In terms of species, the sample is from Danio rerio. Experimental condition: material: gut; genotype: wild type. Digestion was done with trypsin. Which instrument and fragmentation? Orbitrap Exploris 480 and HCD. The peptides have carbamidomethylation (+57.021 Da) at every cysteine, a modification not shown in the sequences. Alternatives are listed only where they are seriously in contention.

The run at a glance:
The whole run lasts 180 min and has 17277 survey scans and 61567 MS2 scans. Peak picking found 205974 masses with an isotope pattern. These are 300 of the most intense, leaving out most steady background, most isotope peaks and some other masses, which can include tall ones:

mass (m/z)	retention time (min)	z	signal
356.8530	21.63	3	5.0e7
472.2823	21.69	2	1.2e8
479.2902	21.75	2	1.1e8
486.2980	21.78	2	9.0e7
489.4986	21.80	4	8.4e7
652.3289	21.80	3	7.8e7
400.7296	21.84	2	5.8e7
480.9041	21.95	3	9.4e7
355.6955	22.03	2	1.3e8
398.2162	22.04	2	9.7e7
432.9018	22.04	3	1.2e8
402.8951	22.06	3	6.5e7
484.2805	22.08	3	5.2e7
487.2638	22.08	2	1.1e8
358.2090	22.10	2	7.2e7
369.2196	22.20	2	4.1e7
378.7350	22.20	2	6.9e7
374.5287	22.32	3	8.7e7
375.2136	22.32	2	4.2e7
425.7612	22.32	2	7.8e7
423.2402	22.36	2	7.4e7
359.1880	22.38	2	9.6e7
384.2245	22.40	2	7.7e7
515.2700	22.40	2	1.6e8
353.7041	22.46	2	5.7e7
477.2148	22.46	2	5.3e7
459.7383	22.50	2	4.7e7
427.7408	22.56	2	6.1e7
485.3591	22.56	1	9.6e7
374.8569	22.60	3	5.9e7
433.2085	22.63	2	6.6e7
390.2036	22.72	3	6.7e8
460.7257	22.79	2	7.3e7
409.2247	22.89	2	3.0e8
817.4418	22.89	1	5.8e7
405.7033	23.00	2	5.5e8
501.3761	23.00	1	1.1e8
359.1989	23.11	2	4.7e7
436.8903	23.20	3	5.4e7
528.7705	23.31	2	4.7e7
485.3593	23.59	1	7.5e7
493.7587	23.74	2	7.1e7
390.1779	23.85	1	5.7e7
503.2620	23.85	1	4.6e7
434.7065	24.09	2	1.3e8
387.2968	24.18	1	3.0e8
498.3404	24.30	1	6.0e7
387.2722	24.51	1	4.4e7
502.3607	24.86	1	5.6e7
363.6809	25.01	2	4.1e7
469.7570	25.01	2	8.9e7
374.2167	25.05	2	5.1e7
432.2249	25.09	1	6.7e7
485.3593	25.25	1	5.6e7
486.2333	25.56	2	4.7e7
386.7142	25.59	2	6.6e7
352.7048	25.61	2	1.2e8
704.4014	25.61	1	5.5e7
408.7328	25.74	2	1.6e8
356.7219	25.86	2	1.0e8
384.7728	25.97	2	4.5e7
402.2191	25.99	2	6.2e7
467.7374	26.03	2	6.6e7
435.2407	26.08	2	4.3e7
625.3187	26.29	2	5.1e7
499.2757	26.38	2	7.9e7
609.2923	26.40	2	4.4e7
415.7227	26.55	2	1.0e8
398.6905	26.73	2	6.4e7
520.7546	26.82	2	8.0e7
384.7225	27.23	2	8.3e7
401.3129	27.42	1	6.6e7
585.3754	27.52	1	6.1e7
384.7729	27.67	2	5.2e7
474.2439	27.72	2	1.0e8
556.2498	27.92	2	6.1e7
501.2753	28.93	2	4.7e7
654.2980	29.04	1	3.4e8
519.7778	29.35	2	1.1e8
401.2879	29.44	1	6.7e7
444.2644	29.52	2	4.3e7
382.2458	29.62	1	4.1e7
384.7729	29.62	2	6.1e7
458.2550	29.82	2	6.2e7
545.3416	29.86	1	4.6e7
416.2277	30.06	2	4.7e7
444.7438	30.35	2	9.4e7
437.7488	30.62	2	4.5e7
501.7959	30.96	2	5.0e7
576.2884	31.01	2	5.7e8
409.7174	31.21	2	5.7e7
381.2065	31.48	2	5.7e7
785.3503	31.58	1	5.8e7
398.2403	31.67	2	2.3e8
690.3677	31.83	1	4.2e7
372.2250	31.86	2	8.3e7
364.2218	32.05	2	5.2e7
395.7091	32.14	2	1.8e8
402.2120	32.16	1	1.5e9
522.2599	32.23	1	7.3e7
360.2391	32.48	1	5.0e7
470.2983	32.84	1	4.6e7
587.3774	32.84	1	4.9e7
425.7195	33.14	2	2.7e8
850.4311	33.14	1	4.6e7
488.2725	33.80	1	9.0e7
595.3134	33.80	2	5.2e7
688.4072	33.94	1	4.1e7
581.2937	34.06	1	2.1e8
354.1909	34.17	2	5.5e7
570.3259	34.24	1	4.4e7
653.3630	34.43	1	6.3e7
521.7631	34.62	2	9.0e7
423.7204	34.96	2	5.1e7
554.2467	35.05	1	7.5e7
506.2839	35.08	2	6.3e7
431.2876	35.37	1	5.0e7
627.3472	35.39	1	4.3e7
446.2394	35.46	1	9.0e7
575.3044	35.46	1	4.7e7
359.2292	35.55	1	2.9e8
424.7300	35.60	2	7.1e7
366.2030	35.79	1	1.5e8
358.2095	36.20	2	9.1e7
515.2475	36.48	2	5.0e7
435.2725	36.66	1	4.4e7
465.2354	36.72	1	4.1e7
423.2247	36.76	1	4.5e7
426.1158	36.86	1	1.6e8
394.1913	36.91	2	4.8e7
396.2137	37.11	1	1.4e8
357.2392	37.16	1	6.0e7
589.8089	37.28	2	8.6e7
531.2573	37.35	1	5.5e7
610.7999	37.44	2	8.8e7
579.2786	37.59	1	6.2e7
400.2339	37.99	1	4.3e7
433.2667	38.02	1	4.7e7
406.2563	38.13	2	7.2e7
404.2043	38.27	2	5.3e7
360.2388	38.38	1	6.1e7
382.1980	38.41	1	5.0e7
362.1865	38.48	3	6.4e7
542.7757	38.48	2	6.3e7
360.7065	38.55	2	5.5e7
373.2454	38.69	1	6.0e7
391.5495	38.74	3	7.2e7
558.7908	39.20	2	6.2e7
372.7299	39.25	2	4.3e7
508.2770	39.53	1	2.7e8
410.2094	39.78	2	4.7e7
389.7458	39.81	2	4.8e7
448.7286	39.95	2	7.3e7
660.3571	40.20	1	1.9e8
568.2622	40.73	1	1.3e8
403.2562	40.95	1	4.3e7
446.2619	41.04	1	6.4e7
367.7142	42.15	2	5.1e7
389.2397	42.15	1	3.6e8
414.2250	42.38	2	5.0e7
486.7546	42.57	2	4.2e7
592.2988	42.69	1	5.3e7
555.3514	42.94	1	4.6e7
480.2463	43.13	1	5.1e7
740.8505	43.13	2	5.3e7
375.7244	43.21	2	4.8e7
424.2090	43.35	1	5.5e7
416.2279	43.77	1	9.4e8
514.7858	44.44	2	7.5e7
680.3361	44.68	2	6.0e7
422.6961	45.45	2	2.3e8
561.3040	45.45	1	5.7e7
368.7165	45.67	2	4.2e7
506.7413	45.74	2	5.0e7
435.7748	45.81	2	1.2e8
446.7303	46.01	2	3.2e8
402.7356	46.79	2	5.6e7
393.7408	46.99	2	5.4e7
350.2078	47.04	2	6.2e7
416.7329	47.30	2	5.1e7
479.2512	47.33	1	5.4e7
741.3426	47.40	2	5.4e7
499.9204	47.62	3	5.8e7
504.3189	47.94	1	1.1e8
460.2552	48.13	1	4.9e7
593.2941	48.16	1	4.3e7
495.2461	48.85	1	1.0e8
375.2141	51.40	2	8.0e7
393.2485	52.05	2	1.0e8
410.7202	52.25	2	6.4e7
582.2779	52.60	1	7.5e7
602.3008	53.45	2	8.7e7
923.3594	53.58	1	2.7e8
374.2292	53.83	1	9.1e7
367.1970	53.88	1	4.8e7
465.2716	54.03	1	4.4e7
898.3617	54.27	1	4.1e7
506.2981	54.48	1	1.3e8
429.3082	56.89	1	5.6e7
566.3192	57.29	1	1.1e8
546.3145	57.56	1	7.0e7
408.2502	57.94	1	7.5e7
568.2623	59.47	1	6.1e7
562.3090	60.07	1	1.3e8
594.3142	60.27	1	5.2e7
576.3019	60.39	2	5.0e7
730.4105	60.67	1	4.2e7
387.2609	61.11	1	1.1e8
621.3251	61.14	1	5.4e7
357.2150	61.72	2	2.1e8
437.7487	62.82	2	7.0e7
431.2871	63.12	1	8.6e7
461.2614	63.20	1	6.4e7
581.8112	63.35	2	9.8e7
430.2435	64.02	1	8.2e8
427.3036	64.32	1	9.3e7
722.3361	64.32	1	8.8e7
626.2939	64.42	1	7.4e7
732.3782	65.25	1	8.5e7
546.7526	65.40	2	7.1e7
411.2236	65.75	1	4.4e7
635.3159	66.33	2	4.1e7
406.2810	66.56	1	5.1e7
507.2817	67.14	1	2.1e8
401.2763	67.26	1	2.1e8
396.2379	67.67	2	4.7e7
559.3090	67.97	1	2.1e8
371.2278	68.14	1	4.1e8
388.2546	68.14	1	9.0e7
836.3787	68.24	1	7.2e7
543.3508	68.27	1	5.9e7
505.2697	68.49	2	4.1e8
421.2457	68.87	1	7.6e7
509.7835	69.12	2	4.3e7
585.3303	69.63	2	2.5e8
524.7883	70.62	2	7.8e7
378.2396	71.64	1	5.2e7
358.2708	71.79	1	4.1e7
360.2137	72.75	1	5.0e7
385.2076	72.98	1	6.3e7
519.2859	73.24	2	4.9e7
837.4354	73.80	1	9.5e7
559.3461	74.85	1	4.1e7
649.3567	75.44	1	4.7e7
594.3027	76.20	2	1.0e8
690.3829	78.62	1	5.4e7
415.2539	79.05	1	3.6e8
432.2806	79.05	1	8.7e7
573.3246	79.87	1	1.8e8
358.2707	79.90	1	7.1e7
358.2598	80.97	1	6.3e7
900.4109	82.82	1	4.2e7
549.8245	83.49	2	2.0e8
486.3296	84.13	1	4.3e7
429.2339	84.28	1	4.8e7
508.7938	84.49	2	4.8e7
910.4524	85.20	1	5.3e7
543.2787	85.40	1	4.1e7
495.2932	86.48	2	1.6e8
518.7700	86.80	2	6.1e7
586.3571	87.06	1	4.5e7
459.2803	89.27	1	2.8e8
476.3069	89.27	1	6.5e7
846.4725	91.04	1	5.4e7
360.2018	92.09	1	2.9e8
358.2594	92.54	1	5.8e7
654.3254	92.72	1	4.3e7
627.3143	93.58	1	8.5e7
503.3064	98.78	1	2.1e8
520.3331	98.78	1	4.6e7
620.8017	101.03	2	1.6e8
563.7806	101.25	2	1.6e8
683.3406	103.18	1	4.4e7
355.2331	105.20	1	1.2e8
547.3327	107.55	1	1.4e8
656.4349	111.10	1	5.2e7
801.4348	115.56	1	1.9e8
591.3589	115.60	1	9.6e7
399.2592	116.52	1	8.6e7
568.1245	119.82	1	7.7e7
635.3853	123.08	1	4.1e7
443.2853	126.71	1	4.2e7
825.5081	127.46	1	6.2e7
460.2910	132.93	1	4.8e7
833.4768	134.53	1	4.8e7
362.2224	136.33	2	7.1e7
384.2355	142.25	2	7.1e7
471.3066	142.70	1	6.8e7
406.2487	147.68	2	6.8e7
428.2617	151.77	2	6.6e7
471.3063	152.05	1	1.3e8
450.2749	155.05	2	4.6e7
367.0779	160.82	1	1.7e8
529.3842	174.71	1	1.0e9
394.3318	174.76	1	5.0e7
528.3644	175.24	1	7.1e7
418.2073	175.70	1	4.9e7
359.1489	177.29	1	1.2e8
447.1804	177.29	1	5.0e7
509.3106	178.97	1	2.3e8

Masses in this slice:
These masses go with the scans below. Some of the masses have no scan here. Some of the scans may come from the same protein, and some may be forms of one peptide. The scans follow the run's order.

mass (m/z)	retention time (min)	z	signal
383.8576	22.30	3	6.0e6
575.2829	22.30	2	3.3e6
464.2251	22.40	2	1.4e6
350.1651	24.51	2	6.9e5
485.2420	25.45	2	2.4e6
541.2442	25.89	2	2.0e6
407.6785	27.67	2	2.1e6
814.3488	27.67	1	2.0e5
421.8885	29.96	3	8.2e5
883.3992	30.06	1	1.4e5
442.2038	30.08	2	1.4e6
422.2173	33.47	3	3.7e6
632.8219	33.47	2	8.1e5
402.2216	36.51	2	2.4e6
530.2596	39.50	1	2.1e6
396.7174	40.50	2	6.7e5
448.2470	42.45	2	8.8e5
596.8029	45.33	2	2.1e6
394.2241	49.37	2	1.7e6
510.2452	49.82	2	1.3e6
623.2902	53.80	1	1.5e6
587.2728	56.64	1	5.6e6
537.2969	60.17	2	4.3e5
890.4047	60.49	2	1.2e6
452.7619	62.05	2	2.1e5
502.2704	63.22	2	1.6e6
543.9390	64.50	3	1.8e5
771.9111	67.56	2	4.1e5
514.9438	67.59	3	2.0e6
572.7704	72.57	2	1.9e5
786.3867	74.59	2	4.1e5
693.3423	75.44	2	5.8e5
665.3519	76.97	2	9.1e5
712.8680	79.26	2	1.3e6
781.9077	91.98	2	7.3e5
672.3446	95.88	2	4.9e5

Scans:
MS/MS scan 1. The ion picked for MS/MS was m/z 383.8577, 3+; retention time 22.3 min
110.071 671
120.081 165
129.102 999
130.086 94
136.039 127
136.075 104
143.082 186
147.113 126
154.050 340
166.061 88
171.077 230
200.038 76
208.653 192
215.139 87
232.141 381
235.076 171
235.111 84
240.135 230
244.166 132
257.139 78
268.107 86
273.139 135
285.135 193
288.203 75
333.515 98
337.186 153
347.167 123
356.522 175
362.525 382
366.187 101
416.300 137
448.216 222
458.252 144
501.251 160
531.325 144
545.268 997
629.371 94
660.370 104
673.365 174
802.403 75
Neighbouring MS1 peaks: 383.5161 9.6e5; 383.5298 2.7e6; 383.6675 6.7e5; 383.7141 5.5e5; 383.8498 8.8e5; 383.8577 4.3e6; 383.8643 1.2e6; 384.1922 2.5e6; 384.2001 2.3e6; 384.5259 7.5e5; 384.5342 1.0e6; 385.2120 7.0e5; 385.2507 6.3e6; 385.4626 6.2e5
Candidates:
  SM(ox)LEKPTDGR - 0.99
From: Angiotensin-converting enzyme (ace, E7FFA5)
Annotated peaks:
m/z 171.077: b2-CH4SO
m/z 232.141: y2
m/z 235.076: b2
m/z 273.139: y5(2+)
m/z 337.186: y6(2+)
m/z 347.167: y3
m/z 362.525: parent-CH4SO(3+)
m/z 448.216: y4
m/z 458.252: y8(2+)
m/z 545.268: y5
m/z 673.365: y6
m/z 802.403: y7

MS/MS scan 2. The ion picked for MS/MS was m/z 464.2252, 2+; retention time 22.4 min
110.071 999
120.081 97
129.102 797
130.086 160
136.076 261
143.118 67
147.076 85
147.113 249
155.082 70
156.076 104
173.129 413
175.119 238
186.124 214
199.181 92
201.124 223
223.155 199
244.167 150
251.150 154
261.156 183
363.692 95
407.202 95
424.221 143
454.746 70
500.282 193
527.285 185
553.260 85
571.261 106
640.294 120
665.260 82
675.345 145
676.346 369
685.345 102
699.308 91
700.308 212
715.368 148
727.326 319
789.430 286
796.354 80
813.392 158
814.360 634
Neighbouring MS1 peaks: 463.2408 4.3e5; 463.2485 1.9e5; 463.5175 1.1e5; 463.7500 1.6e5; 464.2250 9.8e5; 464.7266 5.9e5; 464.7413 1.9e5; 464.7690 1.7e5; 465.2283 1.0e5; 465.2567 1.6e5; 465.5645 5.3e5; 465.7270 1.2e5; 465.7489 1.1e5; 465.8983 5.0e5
Candidates:
  ISSSEYNK - 0.99
From: Angiotensin-converting enzyme (ace, E7FFA5)
Annotated peaks:
m/z 129.102: y1-H2O
m/z 130.086: y1-NH3
m/z 136.076: imm(Y)
m/z 147.113: y1
m/z 173.129: a2
m/z 201.124: b2
m/z 261.156: y2
m/z 424.221: y3
m/z 553.260: y4
m/z 640.294: y5
m/z 727.326: y6
m/z 796.354: y7-H2O
m/z 814.360: y7

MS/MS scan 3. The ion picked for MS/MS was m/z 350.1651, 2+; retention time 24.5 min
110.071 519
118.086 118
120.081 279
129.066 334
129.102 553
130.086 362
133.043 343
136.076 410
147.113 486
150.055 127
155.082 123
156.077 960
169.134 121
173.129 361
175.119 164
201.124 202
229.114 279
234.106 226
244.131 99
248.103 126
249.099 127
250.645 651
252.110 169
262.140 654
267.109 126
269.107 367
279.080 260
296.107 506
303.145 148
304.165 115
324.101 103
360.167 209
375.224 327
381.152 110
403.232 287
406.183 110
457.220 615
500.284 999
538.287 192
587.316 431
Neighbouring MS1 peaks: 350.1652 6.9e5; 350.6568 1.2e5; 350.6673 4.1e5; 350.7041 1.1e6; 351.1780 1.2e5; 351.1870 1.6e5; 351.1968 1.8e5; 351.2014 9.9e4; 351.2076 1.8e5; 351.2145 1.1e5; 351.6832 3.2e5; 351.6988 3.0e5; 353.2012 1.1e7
Candidates:
  GANPGFH - 0.98
From: Angiotensin-converting enzyme (ace, E7FFA5)
Annotated peaks:
m/z 110.071: imm(H)
m/z 120.081: imm(F)
m/z 129.066: b2
m/z 156.077: y1
m/z 229.114: y4(2+)
m/z 303.145: y2
m/z 360.167: y3
m/z 457.220: y4

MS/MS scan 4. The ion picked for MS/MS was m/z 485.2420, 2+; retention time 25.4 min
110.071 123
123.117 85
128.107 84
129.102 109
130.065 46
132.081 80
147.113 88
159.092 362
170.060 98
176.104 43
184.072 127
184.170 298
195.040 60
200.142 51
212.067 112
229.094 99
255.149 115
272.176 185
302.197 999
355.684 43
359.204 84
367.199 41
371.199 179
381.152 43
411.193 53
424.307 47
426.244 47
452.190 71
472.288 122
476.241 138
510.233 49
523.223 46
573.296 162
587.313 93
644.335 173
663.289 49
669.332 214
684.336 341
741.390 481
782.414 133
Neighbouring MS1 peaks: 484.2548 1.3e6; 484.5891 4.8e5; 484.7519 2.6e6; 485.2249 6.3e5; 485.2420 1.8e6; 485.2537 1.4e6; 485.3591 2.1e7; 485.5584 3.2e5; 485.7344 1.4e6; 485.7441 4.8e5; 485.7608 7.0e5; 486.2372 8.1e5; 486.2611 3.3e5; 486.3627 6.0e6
Candidates:
  NNPGDISPR - 0.99
From: 3-ketoacyl-CoA thiolase, peroxisomal (acaa1, Q6GQN6)
Annotated peaks:
m/z 212.067: b2-NH3
m/z 229.094: b2
m/z 255.149: y2-NH3
m/z 272.176: y2
m/z 359.204: y3
m/z 371.199: y7(2+)
m/z 472.288: y4
m/z 476.241: parent-H2O(2+)
m/z 587.313: y5
m/z 644.335: y6
m/z 741.390: y7

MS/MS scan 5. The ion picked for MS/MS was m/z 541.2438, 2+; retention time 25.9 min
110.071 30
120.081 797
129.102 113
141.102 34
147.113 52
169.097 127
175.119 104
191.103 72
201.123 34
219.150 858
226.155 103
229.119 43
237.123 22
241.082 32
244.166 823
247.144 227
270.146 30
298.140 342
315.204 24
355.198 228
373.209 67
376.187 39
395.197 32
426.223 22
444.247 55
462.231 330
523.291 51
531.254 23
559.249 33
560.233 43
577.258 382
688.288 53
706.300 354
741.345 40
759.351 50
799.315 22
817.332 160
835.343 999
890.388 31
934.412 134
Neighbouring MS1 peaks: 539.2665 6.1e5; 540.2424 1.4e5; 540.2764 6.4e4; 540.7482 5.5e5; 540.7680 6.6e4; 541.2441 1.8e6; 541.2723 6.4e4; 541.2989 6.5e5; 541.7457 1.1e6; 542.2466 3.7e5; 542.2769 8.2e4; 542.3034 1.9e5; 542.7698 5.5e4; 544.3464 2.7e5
Candidates:
  FVEEN(deam)GTER - 0.99
From: 3-ketoacyl-CoA thiolase, peroxisomal (acaa1, Q6GQN6)
Annotated peaks:
m/z 120.081: imm(F)
m/z 175.119: y1
m/z 201.123: int VE-CO
m/z 219.150: a2
m/z 229.119: int VE
m/z 247.144: b2
m/z 376.187: b3
m/z 462.231: y4
m/z 559.249: y5-H2O
m/z 560.233: y5-NH3
m/z 577.258: y5
m/z 688.288: y6-H2O
m/z 706.300: y6
m/z 817.332: y7-H2O
m/z 835.343: y7
m/z 934.412: y8

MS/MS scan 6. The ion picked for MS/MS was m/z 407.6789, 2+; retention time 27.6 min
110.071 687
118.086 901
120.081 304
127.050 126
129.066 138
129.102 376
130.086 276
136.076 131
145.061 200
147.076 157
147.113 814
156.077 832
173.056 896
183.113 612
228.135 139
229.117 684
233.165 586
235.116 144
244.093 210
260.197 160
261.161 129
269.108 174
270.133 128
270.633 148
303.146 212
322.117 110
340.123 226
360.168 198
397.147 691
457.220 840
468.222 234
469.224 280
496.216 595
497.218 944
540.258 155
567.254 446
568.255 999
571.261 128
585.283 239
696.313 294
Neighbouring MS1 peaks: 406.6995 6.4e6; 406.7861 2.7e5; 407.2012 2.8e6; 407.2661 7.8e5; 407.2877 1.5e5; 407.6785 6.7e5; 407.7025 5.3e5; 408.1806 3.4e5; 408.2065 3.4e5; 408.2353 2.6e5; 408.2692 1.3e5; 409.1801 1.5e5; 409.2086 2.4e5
Against scan 3, this peptide measures about 115.03 Da heavier. Shared peaks include that scan's y1, y2, y3 and y4. Moved by the same mass: that scan's b2 to 244.093 (b3 here).
Candidates:
  DGANPGFH - 0.99
From: Angiotensin-converting enzyme (ace, E7FFA5)
Annotated peaks:
m/z 110.071: imm(H)
m/z 120.081: imm(F)
m/z 145.061: a2
m/z 156.077: y1
m/z 173.056: b2
m/z 244.093: b3
m/z 303.146: y2
m/z 340.123: b4-H2O
m/z 360.168: y3
m/z 457.220: y4
m/z 571.261: y5

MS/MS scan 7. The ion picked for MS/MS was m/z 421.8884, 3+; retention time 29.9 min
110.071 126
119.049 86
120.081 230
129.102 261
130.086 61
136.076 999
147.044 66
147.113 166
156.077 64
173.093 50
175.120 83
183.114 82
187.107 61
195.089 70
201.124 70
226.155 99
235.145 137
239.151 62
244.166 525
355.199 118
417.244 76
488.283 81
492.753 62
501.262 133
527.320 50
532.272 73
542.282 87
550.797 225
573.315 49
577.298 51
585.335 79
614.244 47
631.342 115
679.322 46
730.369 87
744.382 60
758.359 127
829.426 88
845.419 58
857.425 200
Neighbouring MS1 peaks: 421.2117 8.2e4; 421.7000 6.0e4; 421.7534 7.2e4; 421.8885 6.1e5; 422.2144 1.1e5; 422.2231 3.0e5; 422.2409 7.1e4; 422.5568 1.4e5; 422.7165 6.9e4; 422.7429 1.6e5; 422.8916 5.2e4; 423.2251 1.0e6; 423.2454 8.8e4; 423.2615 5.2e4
Candidates:
  YVRPGNGFEPK - 0.99
From: Glutathione peroxidase (gpx1a, A0A8M1N370)
Annotated peaks:
m/z 120.081: imm(F)
m/z 129.102: y1-H2O
m/z 130.086: y1-NH3
m/z 136.076: imm(Y)
m/z 147.113: y1
m/z 187.107: y3(2+)
m/z 226.155: y2-H2O
m/z 235.145: a2
m/z 244.166: y2
m/z 355.199: y3-H2O
m/z 492.753: y9-NH3(2+)
m/z 501.262: y9(2+)
m/z 542.282: y10-NH3(2+)
m/z 550.797: y10(2+)
m/z 573.315: b5
m/z 577.298: y5
m/z 744.382: b7
m/z 845.419: y8

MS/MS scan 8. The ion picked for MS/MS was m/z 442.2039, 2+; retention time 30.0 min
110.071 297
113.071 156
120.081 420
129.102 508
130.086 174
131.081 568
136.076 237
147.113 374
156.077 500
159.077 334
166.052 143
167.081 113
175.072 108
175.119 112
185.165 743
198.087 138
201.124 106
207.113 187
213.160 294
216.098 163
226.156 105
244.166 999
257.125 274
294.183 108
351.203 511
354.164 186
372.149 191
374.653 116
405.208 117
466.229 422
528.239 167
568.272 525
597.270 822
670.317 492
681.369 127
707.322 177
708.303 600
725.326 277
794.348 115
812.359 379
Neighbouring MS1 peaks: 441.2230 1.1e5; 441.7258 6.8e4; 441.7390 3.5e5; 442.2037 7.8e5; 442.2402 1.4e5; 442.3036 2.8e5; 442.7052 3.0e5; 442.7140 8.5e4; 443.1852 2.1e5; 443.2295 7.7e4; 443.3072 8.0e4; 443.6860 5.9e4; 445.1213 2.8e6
Candidates:
  ASQMDGFK - 0.99
From: Angiotensin-converting enzyme (ace, E7FFA5)
Annotated peaks:
m/z 120.081: imm(F)
m/z 129.102: y1-H2O
m/z 130.086: y1-NH3
m/z 131.081: a2
m/z 147.113: y1
m/z 159.077: b2
m/z 198.087: int SQ-H2O
m/z 216.098: int SQ
m/z 294.183: y2
m/z 351.203: y3
m/z 354.164: y6-H2O(2+)
m/z 466.229: y4
m/z 597.270: y5
m/z 707.322: y6-H2O
m/z 708.303: y6-NH3
m/z 725.326: y6
m/z 794.348: y7-H2O
m/z 812.359: y7

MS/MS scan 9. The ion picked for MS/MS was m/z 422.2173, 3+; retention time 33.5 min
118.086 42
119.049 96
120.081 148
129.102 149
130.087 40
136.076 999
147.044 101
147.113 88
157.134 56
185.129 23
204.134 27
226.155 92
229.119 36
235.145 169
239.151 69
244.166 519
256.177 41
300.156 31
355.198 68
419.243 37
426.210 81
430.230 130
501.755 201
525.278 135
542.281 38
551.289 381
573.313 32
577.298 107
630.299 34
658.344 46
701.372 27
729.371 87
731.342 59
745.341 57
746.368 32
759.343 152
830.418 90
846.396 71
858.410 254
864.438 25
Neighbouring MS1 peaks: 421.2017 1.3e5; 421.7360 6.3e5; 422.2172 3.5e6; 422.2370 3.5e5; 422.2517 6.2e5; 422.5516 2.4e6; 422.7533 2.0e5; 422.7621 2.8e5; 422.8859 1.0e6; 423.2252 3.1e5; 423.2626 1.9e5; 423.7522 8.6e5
Relative to scan 7, this peptide measures about 0.99 Da heavier. Recurring here: that scan's b5, y1, y2 and y5. Shifted by that mass, divided by the ion's charge: scan 7's y8 to 846.396, y9(2+) to 501.755, y10(2+) to 551.289.
Candidates:
  YVRPGN(deam)GFEPK - 0.98
From: Glutathione peroxidase (gpx1a, A0A8M1N370)
Annotated peaks:
m/z 120.081: imm(F)
m/z 129.102: y1-H2O
m/z 130.087: y1-NH3
m/z 136.076: imm(Y)
m/z 147.113: y1
m/z 226.155: y2-H2O
m/z 235.145: a2
m/z 244.166: y2
m/z 256.177: int VR
m/z 355.198: y3-H2O
m/z 419.243: b3
m/z 426.210: int RPGN(deam)
m/z 501.755: y9(2+)
m/z 542.281: y10-H2O(2+)
m/z 551.289: y10(2+)
m/z 573.313: b5
m/z 577.298: y5
m/z 731.342: y7-H2O
m/z 846.396: y8

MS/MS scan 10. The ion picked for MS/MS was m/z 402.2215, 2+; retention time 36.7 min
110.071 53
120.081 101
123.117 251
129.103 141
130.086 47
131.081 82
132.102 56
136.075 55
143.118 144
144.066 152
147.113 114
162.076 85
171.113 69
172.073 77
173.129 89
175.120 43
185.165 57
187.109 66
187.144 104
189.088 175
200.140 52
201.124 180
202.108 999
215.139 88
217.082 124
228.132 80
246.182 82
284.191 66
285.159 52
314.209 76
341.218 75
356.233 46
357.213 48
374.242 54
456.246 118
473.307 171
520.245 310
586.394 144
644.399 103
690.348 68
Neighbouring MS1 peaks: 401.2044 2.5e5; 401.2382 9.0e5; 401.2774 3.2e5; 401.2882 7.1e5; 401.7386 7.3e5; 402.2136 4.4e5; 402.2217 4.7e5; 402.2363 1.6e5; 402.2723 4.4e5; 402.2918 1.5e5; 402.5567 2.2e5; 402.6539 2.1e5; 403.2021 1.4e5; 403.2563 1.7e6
Candidates:
  LGIPM(ox)EK - 0.75
  anything else - 0.25
From: 3-ketoacyl-CoA thiolase, peroxisomal (acaa1, Q6GQN6), if the peptide is right
Annotated peaks:
m/z 129.103: y1-H2O
m/z 130.086: y1-NH3
m/z 143.118: a2
m/z 147.113: y1
m/z 171.113: b2
m/z 456.246: y4-CH4SO
m/z 520.245: y4
m/z 690.348: y6

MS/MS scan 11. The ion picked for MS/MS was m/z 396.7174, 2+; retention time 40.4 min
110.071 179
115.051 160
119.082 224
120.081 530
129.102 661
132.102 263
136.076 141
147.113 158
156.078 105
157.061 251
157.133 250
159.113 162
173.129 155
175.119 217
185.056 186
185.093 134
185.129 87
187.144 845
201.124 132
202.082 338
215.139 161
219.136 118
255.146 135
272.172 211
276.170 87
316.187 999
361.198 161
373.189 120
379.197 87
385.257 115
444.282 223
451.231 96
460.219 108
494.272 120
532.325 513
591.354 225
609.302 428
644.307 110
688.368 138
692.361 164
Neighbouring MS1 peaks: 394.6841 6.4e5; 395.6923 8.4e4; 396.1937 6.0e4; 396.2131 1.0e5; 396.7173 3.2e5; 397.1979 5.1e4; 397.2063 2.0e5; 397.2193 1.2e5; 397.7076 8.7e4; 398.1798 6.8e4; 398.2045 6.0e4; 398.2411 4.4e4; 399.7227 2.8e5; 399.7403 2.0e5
Candidates:
  SNFKPSL - 0.99
From: AP-2 complex subunit mu-B (ap2m1b, Q7ZW98) (or a close relative)
Annotated peaks:
m/z 120.081: imm(F)
m/z 132.102: y1
m/z 185.056: b2-NH3
m/z 201.124: y2-H2O
m/z 202.082: b2
m/z 219.136: y2
m/z 316.187: y3
m/z 444.282: y4
m/z 460.219: b4-NH3
m/z 591.354: y5
m/z 644.307: b6-NH3
m/z 688.368: y6-NH3

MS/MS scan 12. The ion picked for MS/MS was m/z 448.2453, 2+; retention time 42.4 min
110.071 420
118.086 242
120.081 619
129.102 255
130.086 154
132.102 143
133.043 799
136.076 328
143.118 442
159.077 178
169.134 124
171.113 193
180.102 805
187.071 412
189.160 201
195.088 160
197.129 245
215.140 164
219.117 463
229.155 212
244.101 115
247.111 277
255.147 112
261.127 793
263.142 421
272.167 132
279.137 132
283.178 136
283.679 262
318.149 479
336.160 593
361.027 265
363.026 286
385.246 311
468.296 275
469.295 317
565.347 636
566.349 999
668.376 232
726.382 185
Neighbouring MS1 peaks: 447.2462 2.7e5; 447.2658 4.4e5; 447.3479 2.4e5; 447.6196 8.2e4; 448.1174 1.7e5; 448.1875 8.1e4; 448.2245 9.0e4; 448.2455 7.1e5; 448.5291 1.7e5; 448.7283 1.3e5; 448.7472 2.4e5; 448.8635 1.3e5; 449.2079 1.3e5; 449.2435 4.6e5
Candidates:
  GLCPPVPR - 0.85
  anything else - 0.15
From: Angiotensin-converting enzyme (ace, E7FFA5)
Annotated peaks:
m/z 133.043: imm(C(cam))
m/z 143.118: a2
m/z 171.113: b2
m/z 255.147: y2-NH3
m/z 283.178: y5(2+)
m/z 468.296: y4
m/z 565.347: y5

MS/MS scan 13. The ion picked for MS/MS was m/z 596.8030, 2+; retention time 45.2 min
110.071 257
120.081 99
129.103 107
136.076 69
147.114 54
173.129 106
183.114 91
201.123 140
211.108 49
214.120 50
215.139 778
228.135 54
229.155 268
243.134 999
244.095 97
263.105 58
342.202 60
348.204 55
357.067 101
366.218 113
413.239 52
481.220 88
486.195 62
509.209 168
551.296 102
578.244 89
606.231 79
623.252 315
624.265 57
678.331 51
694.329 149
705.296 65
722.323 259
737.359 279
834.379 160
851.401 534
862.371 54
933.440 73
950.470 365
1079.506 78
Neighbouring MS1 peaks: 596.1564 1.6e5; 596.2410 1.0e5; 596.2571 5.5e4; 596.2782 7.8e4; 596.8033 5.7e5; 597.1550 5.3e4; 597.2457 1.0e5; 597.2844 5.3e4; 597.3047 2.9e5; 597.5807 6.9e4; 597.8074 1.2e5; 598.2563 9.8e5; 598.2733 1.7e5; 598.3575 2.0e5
Candidates:
  LEVNGENAHPL - 0.99
From: Glutathione peroxidase (gpx1a, A0A8M1N370)
Annotated peaks:
m/z 110.071: imm(H)
m/z 214.120: int VN
m/z 215.139: a2
m/z 229.155: y2
m/z 243.134: b2
m/z 244.095: int EN
m/z 342.202: b3
m/z 348.204: y3-H2O
m/z 366.218: y3
m/z 551.296: y5
m/z 737.359: y7
m/z 834.379: y8-NH3
m/z 851.401: y8
m/z 933.440: y9-NH3
m/z 950.470: y9
m/z 1079.506: y10

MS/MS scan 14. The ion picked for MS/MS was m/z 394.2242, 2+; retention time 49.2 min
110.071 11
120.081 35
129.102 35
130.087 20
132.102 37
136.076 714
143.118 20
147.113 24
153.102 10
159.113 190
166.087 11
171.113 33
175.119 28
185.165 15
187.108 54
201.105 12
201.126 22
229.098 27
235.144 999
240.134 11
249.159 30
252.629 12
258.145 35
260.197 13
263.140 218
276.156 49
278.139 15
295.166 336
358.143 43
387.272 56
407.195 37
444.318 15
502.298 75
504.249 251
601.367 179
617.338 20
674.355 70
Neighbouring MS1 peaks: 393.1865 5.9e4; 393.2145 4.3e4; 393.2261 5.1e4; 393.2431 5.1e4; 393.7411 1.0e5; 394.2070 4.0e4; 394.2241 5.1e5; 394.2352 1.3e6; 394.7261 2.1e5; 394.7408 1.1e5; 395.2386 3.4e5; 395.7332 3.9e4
Candidates:
  LGIPMEK - 0.99
From: 3-ketoacyl-CoA thiolase, peroxisomal (acaa1, Q6GQN6)
Annotated peaks:
m/z 129.102: y1-H2O
m/z 130.087: y1-NH3
m/z 143.118: a2
m/z 147.113: y1
m/z 153.102: b2-H2O
m/z 171.113: b2
m/z 252.629: y4(2+)
m/z 258.145: y2-H2O
m/z 276.156: y2
m/z 407.195: y3
m/z 504.249: y4
m/z 617.338: y5
m/z 674.355: y6

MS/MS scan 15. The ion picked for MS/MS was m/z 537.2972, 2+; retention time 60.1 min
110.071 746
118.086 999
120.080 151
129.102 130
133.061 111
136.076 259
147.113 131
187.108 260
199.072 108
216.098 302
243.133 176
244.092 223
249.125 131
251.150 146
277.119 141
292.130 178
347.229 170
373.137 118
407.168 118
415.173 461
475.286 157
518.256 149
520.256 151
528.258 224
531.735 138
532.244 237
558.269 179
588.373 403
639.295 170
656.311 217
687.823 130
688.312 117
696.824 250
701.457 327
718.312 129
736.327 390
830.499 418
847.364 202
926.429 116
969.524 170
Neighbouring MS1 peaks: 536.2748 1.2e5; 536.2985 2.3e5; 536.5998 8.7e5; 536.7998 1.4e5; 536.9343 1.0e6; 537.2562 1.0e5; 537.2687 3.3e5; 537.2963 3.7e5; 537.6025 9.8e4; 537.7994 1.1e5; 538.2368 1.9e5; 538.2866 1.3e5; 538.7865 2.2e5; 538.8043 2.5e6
Candidates:
  NEEILQSLK - 0.99
From: Glutathione peroxidase (gpx1a, A0A8M1N370)
Annotated peaks:
m/z 129.102: y1-H2O
m/z 147.113: y1
m/z 216.098: a2
m/z 244.092: b2
m/z 347.229: y3
m/z 373.137: b3
m/z 475.286: y4
m/z 588.373: y5
m/z 701.457: y6
m/z 830.499: y7

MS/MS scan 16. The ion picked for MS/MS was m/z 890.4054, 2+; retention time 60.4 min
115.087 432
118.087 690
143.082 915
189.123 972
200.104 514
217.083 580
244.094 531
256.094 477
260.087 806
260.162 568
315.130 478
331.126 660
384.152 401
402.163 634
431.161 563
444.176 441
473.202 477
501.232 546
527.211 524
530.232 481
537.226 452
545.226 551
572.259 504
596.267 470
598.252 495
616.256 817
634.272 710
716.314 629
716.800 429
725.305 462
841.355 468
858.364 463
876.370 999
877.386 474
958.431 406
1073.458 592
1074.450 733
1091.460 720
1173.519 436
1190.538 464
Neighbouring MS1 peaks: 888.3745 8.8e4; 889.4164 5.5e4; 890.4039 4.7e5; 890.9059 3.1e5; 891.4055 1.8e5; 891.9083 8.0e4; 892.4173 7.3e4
Candidates:
  DTGSTTAGNASQVSDGAAAV - 0.90
From: 3-ketoacyl-CoA thiolase, peroxisomal (acaa1, Q6GQN6)
Annotated peaks:
m/z 115.087: int AA-CO
m/z 118.087: y1
m/z 143.082: int AA
m/z 189.123: y2
m/z 200.104: int GAA
m/z 217.083: b2
m/z 244.094: int DGA
m/z 256.094: b3-H2O
m/z 260.087: int SDG
m/z 260.162: y3
m/z 315.130: int DGAA
m/z 331.126: int SDGA
m/z 444.176: b5-H2O
m/z 545.226: b6-H2O
m/z 572.259: y7-H2O
m/z 616.256: b7-H2O
m/z 634.272: b7
m/z 858.364: b10-H2O
m/z 876.370: b10
m/z 1073.458: b12-H2O
m/z 1074.450: b12-NH3
m/z 1091.460: b12
m/z 1173.519: b13-NH3
m/z 1190.538: b13

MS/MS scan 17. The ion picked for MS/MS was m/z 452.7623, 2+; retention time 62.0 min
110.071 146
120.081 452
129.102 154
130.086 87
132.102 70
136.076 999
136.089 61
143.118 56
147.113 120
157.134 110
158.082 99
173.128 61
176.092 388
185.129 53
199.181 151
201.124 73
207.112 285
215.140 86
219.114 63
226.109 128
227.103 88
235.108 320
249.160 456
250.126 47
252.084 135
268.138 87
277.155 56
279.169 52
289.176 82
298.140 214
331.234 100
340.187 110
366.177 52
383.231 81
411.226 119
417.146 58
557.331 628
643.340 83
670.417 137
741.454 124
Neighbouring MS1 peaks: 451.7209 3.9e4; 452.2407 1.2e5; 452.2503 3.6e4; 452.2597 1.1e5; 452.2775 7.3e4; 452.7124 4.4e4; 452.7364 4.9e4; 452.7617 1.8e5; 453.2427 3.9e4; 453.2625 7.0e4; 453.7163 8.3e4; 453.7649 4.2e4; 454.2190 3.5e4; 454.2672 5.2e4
Candidates:
  YAIPEALK - 0.99
From: 3-ketoacyl-CoA thiolase, peroxisomal (acaa1, Q6GQN6)
Annotated peaks:
m/z 129.102: y1-H2O
m/z 130.086: y1-NH3
m/z 136.076: imm(Y)
m/z 147.113: y1
m/z 157.134: int AI-CO
m/z 185.129: int AI
m/z 207.112: a2
m/z 227.103: int PE
m/z 235.108: b2
m/z 279.169: y5(2+)
m/z 298.140: int PEA
m/z 331.234: y3
m/z 340.187: int IPE
m/z 411.226: int AIPE
m/z 557.331: y5
m/z 670.417: y6
m/z 741.454: y7

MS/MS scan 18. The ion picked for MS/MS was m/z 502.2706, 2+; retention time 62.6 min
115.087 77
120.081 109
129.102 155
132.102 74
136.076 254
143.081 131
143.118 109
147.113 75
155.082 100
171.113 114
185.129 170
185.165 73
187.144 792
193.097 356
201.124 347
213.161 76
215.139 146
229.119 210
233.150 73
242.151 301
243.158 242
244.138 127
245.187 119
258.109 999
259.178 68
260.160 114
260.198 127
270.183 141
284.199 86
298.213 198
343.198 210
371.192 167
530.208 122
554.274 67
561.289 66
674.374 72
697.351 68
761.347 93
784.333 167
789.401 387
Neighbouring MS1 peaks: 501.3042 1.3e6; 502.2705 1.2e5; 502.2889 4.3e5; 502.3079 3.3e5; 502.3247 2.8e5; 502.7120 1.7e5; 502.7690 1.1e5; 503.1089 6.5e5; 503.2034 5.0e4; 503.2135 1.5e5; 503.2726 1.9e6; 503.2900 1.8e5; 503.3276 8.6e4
Candidates:
  TIDIDADIK - 0.90
From: Glutathione peroxidase (gpx1a, A0A8M1N370)
Annotated peaks:
m/z 129.102: y1-H2O
m/z 147.113: y1
m/z 187.144: a2
m/z 215.139: b2
m/z 260.198: y2
m/z 561.289: y5
m/z 674.374: y6
m/z 789.401: y7

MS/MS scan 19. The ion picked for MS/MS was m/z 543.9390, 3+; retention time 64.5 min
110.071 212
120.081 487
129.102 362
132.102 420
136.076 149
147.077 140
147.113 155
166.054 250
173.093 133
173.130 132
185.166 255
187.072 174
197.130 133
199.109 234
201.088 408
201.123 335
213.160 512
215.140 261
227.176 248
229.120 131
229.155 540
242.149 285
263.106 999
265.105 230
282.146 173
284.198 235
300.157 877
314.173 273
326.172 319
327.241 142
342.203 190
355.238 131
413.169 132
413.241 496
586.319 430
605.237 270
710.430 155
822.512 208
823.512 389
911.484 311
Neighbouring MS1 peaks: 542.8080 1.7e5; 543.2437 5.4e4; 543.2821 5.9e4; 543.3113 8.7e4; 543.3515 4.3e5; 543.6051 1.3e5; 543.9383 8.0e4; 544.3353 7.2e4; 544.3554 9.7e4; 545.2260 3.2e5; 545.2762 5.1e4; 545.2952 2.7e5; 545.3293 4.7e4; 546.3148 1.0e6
Candidates:
  DKSNCLPLDPDLNK selected as M+1 - 0.85
  anything else - 0.15
From: Angiotensin-converting enzyme (ace, E7FFA5)
Annotated peaks:
m/z 129.102: y1-H2O
m/z 147.113: y1
m/z 586.319: y5
m/z 605.237: b5
m/z 911.484: y8

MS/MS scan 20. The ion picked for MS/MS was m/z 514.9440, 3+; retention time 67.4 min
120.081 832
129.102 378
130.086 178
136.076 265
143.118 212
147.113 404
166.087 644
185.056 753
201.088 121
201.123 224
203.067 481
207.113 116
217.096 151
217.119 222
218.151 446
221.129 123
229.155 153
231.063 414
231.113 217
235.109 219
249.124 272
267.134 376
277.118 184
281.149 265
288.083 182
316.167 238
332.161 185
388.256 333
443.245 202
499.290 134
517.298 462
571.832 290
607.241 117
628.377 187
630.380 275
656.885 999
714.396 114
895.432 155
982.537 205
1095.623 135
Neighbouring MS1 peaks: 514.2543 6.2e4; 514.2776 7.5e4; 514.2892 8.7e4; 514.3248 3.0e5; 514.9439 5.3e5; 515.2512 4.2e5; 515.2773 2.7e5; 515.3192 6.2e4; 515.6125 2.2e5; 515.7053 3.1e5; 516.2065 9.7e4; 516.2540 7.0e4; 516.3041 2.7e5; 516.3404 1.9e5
Candidates:
  DDGIRPGTTLEGLAK - 0.99
From: 3-ketoacyl-CoA thiolase, peroxisomal (acaa1, Q6GQN6)
Annotated peaks:
m/z 129.102: y1-H2O
m/z 130.086: y1-NH3
m/z 147.113: y1
m/z 201.123: y2-NH3
m/z 203.067: a2
m/z 218.151: y2
m/z 231.063: b2
m/z 288.083: b3
m/z 388.256: y4
m/z 499.290: y5-H2O
m/z 517.298: y5
m/z 571.832: y11(2+)
m/z 628.377: y12(2+)
m/z 630.380: y6
m/z 656.885: y13(2+)
m/z 714.396: y14(2+)
m/z 895.432: b9-H2O

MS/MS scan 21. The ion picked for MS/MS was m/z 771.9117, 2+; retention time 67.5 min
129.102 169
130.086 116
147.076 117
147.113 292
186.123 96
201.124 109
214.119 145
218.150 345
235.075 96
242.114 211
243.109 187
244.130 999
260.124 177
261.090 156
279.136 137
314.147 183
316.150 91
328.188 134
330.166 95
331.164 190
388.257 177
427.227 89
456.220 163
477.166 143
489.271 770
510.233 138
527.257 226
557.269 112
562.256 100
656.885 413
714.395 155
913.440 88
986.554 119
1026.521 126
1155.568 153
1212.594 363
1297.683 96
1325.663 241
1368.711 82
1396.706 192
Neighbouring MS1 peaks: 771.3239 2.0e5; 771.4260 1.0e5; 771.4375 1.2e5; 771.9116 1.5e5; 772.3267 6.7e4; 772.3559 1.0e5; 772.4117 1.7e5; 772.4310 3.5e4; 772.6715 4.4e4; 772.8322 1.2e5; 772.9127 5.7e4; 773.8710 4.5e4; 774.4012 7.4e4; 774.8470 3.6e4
The same neutral mass as scan 20, at another charge and at about the same time. The peaks in common include that scan's y1, y2, y4, y13(2+) and y14(2+).
Candidates:
  DDGIRPGTTLEGLAK - 0.99
From: 3-ketoacyl-CoA thiolase, peroxisomal (acaa1, Q6GQN6)
Annotated peaks:
m/z 129.102: y1-H2O
m/z 130.086: y1-NH3
m/z 147.113: y1
m/z 201.124: y2-NH3
m/z 218.150: y2
m/z 242.114: int GTT-H2O
m/z 260.124: int GTT
m/z 388.257: y4
m/z 557.269: b5
m/z 656.885: y13(2+)
m/z 714.395: y14(2+)
m/z 913.440: b9
m/z 986.554: y10
m/z 1026.521: b10
m/z 1155.568: b11
m/z 1212.594: b12
m/z 1297.683: a13
m/z 1325.663: b13
m/z 1368.711: a14
m/z 1396.706: b14

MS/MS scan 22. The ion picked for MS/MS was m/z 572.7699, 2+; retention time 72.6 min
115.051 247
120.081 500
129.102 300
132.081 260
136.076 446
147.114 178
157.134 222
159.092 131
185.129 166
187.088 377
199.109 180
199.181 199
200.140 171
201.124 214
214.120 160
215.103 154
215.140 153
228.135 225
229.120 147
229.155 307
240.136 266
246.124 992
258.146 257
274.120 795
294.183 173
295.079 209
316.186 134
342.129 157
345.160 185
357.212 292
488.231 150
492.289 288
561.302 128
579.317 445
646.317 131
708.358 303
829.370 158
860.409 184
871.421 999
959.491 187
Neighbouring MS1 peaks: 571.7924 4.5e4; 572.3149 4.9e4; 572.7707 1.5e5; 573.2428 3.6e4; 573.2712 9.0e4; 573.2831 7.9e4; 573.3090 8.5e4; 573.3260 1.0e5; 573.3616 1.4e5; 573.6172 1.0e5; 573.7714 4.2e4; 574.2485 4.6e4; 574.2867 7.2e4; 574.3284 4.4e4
Candidates:
  SWYESPTFK - 0.99
From: Angiotensin-converting enzyme (ace, E7FFA5)
Annotated peaks:
m/z 120.081: imm(F)
m/z 129.102: y1-H2O
m/z 136.076: imm(Y)
m/z 147.114: y1
m/z 159.092: imm(W)
m/z 199.109: int PT
m/z 246.124: a2
m/z 274.120: b2
m/z 294.183: y2
m/z 492.289: y4
m/z 561.302: y5-H2O
m/z 579.317: y5
m/z 708.358: y6
m/z 871.421: y7

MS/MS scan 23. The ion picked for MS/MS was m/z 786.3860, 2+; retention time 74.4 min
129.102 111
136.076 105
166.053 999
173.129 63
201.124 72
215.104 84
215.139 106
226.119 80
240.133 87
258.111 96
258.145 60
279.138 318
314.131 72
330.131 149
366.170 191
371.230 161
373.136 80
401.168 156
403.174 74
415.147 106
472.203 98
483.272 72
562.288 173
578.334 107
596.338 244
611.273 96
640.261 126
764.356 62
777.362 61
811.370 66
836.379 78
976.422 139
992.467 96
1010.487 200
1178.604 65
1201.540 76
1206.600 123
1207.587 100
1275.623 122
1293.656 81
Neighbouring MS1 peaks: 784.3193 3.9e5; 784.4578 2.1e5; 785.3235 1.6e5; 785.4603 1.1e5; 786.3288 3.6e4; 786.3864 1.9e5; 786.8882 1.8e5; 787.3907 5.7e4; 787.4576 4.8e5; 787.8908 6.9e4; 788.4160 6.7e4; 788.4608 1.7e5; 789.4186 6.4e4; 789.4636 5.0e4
Candidates:
  EKLPQPSDDPVSLM(ox) - 0.99
From: Glutathione peroxidase (gpx1a, A0A8M1N370)
Annotated peaks:
m/z 166.053: y1
m/z 173.129: int SL-CO
m/z 201.124: int SL
m/z 215.139: y2-CH4SO
m/z 226.119: int PQ
m/z 240.133: b2-H2O
m/z 258.145: b2
m/z 279.138: y2
m/z 366.170: y3
m/z 371.230: b3
m/z 415.147: int PSDD
m/z 562.288: y5
m/z 578.334: b5-H2O
m/z 596.338: b5
m/z 640.261: int PQPSDD
m/z 976.422: y9
m/z 992.467: b9-H2O
m/z 1010.487: b9
m/z 1178.604: a11
m/z 1201.540: y11
m/z 1206.600: b11
m/z 1275.623: b12-H2O

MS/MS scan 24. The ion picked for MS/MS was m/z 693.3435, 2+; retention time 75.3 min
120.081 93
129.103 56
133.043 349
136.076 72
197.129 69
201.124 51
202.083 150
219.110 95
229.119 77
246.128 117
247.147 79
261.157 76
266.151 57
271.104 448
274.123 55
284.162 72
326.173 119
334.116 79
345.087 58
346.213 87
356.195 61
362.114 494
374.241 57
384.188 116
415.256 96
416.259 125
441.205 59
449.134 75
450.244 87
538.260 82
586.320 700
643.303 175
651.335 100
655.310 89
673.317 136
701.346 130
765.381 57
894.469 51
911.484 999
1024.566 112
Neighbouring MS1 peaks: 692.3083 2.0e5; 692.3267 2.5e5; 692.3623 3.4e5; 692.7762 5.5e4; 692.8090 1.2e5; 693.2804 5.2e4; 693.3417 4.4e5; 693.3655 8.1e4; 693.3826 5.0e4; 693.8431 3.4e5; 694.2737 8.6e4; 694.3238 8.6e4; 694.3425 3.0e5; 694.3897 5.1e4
Candidates:
  SNCLPLDPDLNK - 0.99
From: Angiotensin-converting enzyme (ace, E7FFA5)
Annotated peaks:
m/z 129.103: y1-H2O
m/z 133.043: imm(C(cam))
m/z 201.124: int LD-CO
m/z 202.083: b2
m/z 229.119: int LD
m/z 246.128: int CL-CO
m/z 261.157: y2
m/z 274.123: int CL
m/z 326.173: int PLD
m/z 334.116: a3
m/z 345.087: b3-NH3
m/z 362.114: b3
m/z 374.241: y3
m/z 586.320: y5
m/z 651.335: int PLDPDL
m/z 701.346: y6
m/z 911.484: y8
m/z 1024.566: y9

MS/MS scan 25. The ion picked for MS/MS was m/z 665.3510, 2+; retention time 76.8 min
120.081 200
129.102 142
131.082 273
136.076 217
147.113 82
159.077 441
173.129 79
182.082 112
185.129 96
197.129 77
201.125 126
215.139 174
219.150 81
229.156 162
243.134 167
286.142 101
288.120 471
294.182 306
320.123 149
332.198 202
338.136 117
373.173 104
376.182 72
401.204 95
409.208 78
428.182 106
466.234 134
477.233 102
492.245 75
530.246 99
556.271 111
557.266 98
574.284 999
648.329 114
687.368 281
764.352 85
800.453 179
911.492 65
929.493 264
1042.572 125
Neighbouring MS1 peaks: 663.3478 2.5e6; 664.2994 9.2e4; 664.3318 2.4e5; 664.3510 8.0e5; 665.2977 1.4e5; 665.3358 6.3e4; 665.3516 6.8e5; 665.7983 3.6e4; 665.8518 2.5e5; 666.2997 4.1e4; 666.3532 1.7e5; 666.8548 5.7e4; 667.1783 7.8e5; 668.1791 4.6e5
Candidates:
  SAEIELLPTNDK - 0.99
From: AP-2 complex subunit mu-B (ap2m1b, Q7ZW98) (or a close relative)
Annotated peaks:
m/z 129.102: y1-H2O
m/z 131.082: a2
m/z 147.113: y1
m/z 159.077: b2
m/z 215.139: int EI-CO
m/z 243.134: int EI
m/z 288.120: b3
m/z 376.182: y3
m/z 401.204: b4
m/z 477.233: y4
m/z 530.246: b5
m/z 556.271: y5-H2O
m/z 574.284: y5
m/z 687.368: y6
m/z 800.453: y7
m/z 911.492: y8-H2O
m/z 929.493: y8
m/z 1042.572: y9

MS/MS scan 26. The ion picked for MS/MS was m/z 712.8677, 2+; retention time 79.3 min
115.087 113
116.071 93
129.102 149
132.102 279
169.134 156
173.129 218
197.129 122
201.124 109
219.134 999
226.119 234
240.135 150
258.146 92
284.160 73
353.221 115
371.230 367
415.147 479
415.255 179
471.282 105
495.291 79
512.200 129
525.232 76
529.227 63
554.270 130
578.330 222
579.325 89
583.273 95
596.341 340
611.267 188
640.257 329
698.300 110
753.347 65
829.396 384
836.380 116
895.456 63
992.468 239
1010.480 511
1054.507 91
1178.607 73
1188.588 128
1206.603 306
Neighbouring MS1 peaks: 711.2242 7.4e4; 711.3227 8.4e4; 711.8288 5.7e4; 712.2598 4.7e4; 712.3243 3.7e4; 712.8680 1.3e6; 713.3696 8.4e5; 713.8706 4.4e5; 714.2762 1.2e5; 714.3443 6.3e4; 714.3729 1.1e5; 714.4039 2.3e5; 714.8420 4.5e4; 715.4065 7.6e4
Compared with scan 23, this peptide measures about 147.04 Da lighter. The peaks in common include scan 23's b2, b3, b5, b9 and b11. Shifted by that mass: scan 23's y2 to 132.102 (y1 here), y3 to 219.134 (y2 here), y5 to 415.255 (y4 here), y9 to 829.396 (y8 here), y11 to 1054.507 (y10 here).
Candidates:
  EKLPQPSDDPVSL - 0.99
From: Glutathione peroxidase (gpx1a, A0A8M1N370)
Annotated peaks:
m/z 132.102: y1
m/z 169.134: int PV-CO
m/z 197.129: int PV
m/z 201.124: y2-H2O
m/z 219.134: y2
m/z 226.119: int PQ
m/z 240.135: b2-H2O
m/z 258.146: b2
m/z 284.160: int PVS
m/z 353.221: b3-H2O
m/z 371.230: b3
m/z 415.147: int PSDD
m/z 415.255: y4
m/z 512.200: int PSDDP
m/z 525.232: int PQPSD
m/z 554.270: b10(2+)
m/z 578.330: b5-H2O
m/z 596.341: b5
m/z 611.267: int PSDDPV
m/z 640.257: int PQPSDD
m/z 829.396: y8
m/z 895.456: b8
m/z 992.468: b9-H2O
m/z 1010.480: b9
m/z 1054.507: y10
m/z 1178.607: a11
m/z 1188.588: b11-H2O
m/z 1206.603: b11

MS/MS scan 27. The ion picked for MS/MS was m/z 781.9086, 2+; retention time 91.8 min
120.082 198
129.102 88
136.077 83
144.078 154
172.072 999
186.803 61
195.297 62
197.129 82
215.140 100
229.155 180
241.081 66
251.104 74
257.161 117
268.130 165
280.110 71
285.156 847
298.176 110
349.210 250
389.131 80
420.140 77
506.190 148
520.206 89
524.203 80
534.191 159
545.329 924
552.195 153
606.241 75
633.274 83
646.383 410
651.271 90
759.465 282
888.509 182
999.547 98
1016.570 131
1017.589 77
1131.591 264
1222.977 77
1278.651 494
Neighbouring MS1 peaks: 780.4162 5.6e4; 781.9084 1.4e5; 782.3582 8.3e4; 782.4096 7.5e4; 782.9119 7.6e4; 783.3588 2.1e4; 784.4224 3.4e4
Candidates:
  NGIFDQEITPVTTK - 0.99
From: 3-ketoacyl-CoA thiolase, peroxisomal (acaa1, Q6GQN6)
Annotated peaks:
m/z 120.082: imm(F)
m/z 129.102: y1-H2O
m/z 144.078: a2
m/z 172.072: b2
m/z 197.129: int PV
m/z 215.140: int IT
m/z 257.161: a3
m/z 268.130: b3-NH3
m/z 285.156: b3
m/z 298.176: int TPV
m/z 349.210: y3
m/z 520.206: int FDQE
m/z 545.329: y5
m/z 646.383: y6
m/z 759.465: y7
m/z 888.509: y8
m/z 999.547: y9-NH3
m/z 1016.570: y9
m/z 1131.591: y10
m/z 1278.651: y11

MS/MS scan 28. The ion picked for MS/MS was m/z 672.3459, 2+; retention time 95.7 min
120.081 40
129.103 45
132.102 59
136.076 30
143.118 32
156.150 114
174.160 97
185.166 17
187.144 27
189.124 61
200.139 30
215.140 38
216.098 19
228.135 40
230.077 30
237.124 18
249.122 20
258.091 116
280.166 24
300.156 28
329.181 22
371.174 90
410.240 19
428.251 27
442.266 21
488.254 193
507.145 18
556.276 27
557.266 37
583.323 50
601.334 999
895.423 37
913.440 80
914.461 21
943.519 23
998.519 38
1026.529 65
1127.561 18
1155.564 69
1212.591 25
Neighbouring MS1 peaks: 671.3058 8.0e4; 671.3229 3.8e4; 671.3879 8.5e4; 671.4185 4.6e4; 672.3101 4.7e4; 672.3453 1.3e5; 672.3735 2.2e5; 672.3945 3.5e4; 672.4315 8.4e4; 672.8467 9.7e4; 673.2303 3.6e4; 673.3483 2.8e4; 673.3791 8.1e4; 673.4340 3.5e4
Relative to scan 21, this peptide measures about 199.13 Da lighter. Recurring here: scan 21's b5, b9, b10, b11 and b12. Shifted by that mass: that scan's y4 to 189.124 (y2 here).
Candidates:
  DDGIRPGTTLEGL - 0.99
From: 3-ketoacyl-CoA thiolase, peroxisomal (acaa1, Q6GQN6)
Annotated peaks:
m/z 132.102: y1
m/z 189.124: y2
m/z 300.156: y3-H2O
m/z 557.266: b5
m/z 895.423: b9-H2O
m/z 913.440: b9
m/z 943.519: y9
m/z 1026.529: b10
m/z 1155.564: b11
m/z 1212.591: b12

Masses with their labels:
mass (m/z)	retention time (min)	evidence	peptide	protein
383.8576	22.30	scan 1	SM(ox)LEKPTDGR	ace
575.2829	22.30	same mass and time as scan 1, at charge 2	SM(ox)LEKPTDGR	ace
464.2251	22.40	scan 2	ISSSEYNK	ace
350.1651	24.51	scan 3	GANPGFH	ace
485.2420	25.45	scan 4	NNPGDISPR	acaa1
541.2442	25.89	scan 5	FVEEN(deam)GTER	acaa1
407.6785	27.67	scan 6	DGANPGFH	ace
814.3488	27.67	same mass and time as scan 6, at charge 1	DGANPGFH	ace
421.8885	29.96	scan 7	YVRPGNGFEPK	gpx1a
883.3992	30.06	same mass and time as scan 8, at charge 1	ASQMDGFK	ace
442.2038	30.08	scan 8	ASQMDGFK	ace
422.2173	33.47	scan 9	YVRPGN(deam)GFEPK	gpx1a
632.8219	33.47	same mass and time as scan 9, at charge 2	YVRPGN(deam)GFEPK	gpx1a
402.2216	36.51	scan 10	LGIPM(ox)EK (uncertain)	acaa1, if the peptide is right
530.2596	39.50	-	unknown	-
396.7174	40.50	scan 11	SNFKPSL	ap2m1b (or a close relative)
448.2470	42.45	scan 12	GLCPPVPR	ace
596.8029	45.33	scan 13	LEVNGENAHPL	gpx1a
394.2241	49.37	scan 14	LGIPMEK	acaa1
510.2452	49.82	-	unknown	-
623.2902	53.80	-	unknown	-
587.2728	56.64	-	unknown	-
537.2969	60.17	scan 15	NEEILQSLK	gpx1a
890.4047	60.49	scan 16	DTGSTTAGNASQVSDGAAAV	acaa1
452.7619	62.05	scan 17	YAIPEALK	acaa1
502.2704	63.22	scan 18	TIDIDADIK	gpx1a
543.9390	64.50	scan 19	DKSNCLPLDPDLNK selected as M+1	ace
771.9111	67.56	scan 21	DDGIRPGTTLEGLAK	acaa1
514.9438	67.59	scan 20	DDGIRPGTTLEGLAK	acaa1
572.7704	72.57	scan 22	SWYESPTFK	ace
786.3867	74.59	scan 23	EKLPQPSDDPVSLM(ox)	gpx1a
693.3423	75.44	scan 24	SNCLPLDPDLNK	ace
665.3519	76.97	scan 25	SAEIELLPTNDK	ap2m1b (or a close relative)
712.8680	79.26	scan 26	EKLPQPSDDPVSL	gpx1a
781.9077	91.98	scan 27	NGIFDQEITPVTTK	acaa1
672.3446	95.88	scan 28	DDGIRPGTTLEGL	acaa1

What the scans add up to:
- Scans 1, 2, 3, 6, 8, 12, 19, 22 and 24: 9 peptides of Angiotensin-converting enzyme (ace, E7FFA5). These scans cover residues 242-249, 257-265, 374-383, 439-445, 787-800, 1036-1043, 1109-1116 and 1127-1134 of its 1324 residues.
- Scans 4, 5, 14, 16, 17, 20, 21, 27 and 28: 8 peptides of 3-ketoacyl-CoA thiolase, peroxisomal (acaa1, Q6GQN6). These scans cover residues 153-161, 210-232, 239-253, 260-279, 317-324 and 353-359 of its 418 residues. Scan 10 may belong here too.
- Scans 7, 9, 13, 15, 18, 23 and 26: 6 peptides of Glutathione peroxidase (gpx1a, A0A8M1N370). These scans cover residues 80-99, 106-116, 122-135 and 176-184 of its 191 residues.
- Scans 11 and 25: 2 peptides of AP-2 complex subunit mu-B (ap2m1b, Q7ZW98). These scans cover residues 310-316 and 368-379 of its 436 residues. Each could also come from a close relative.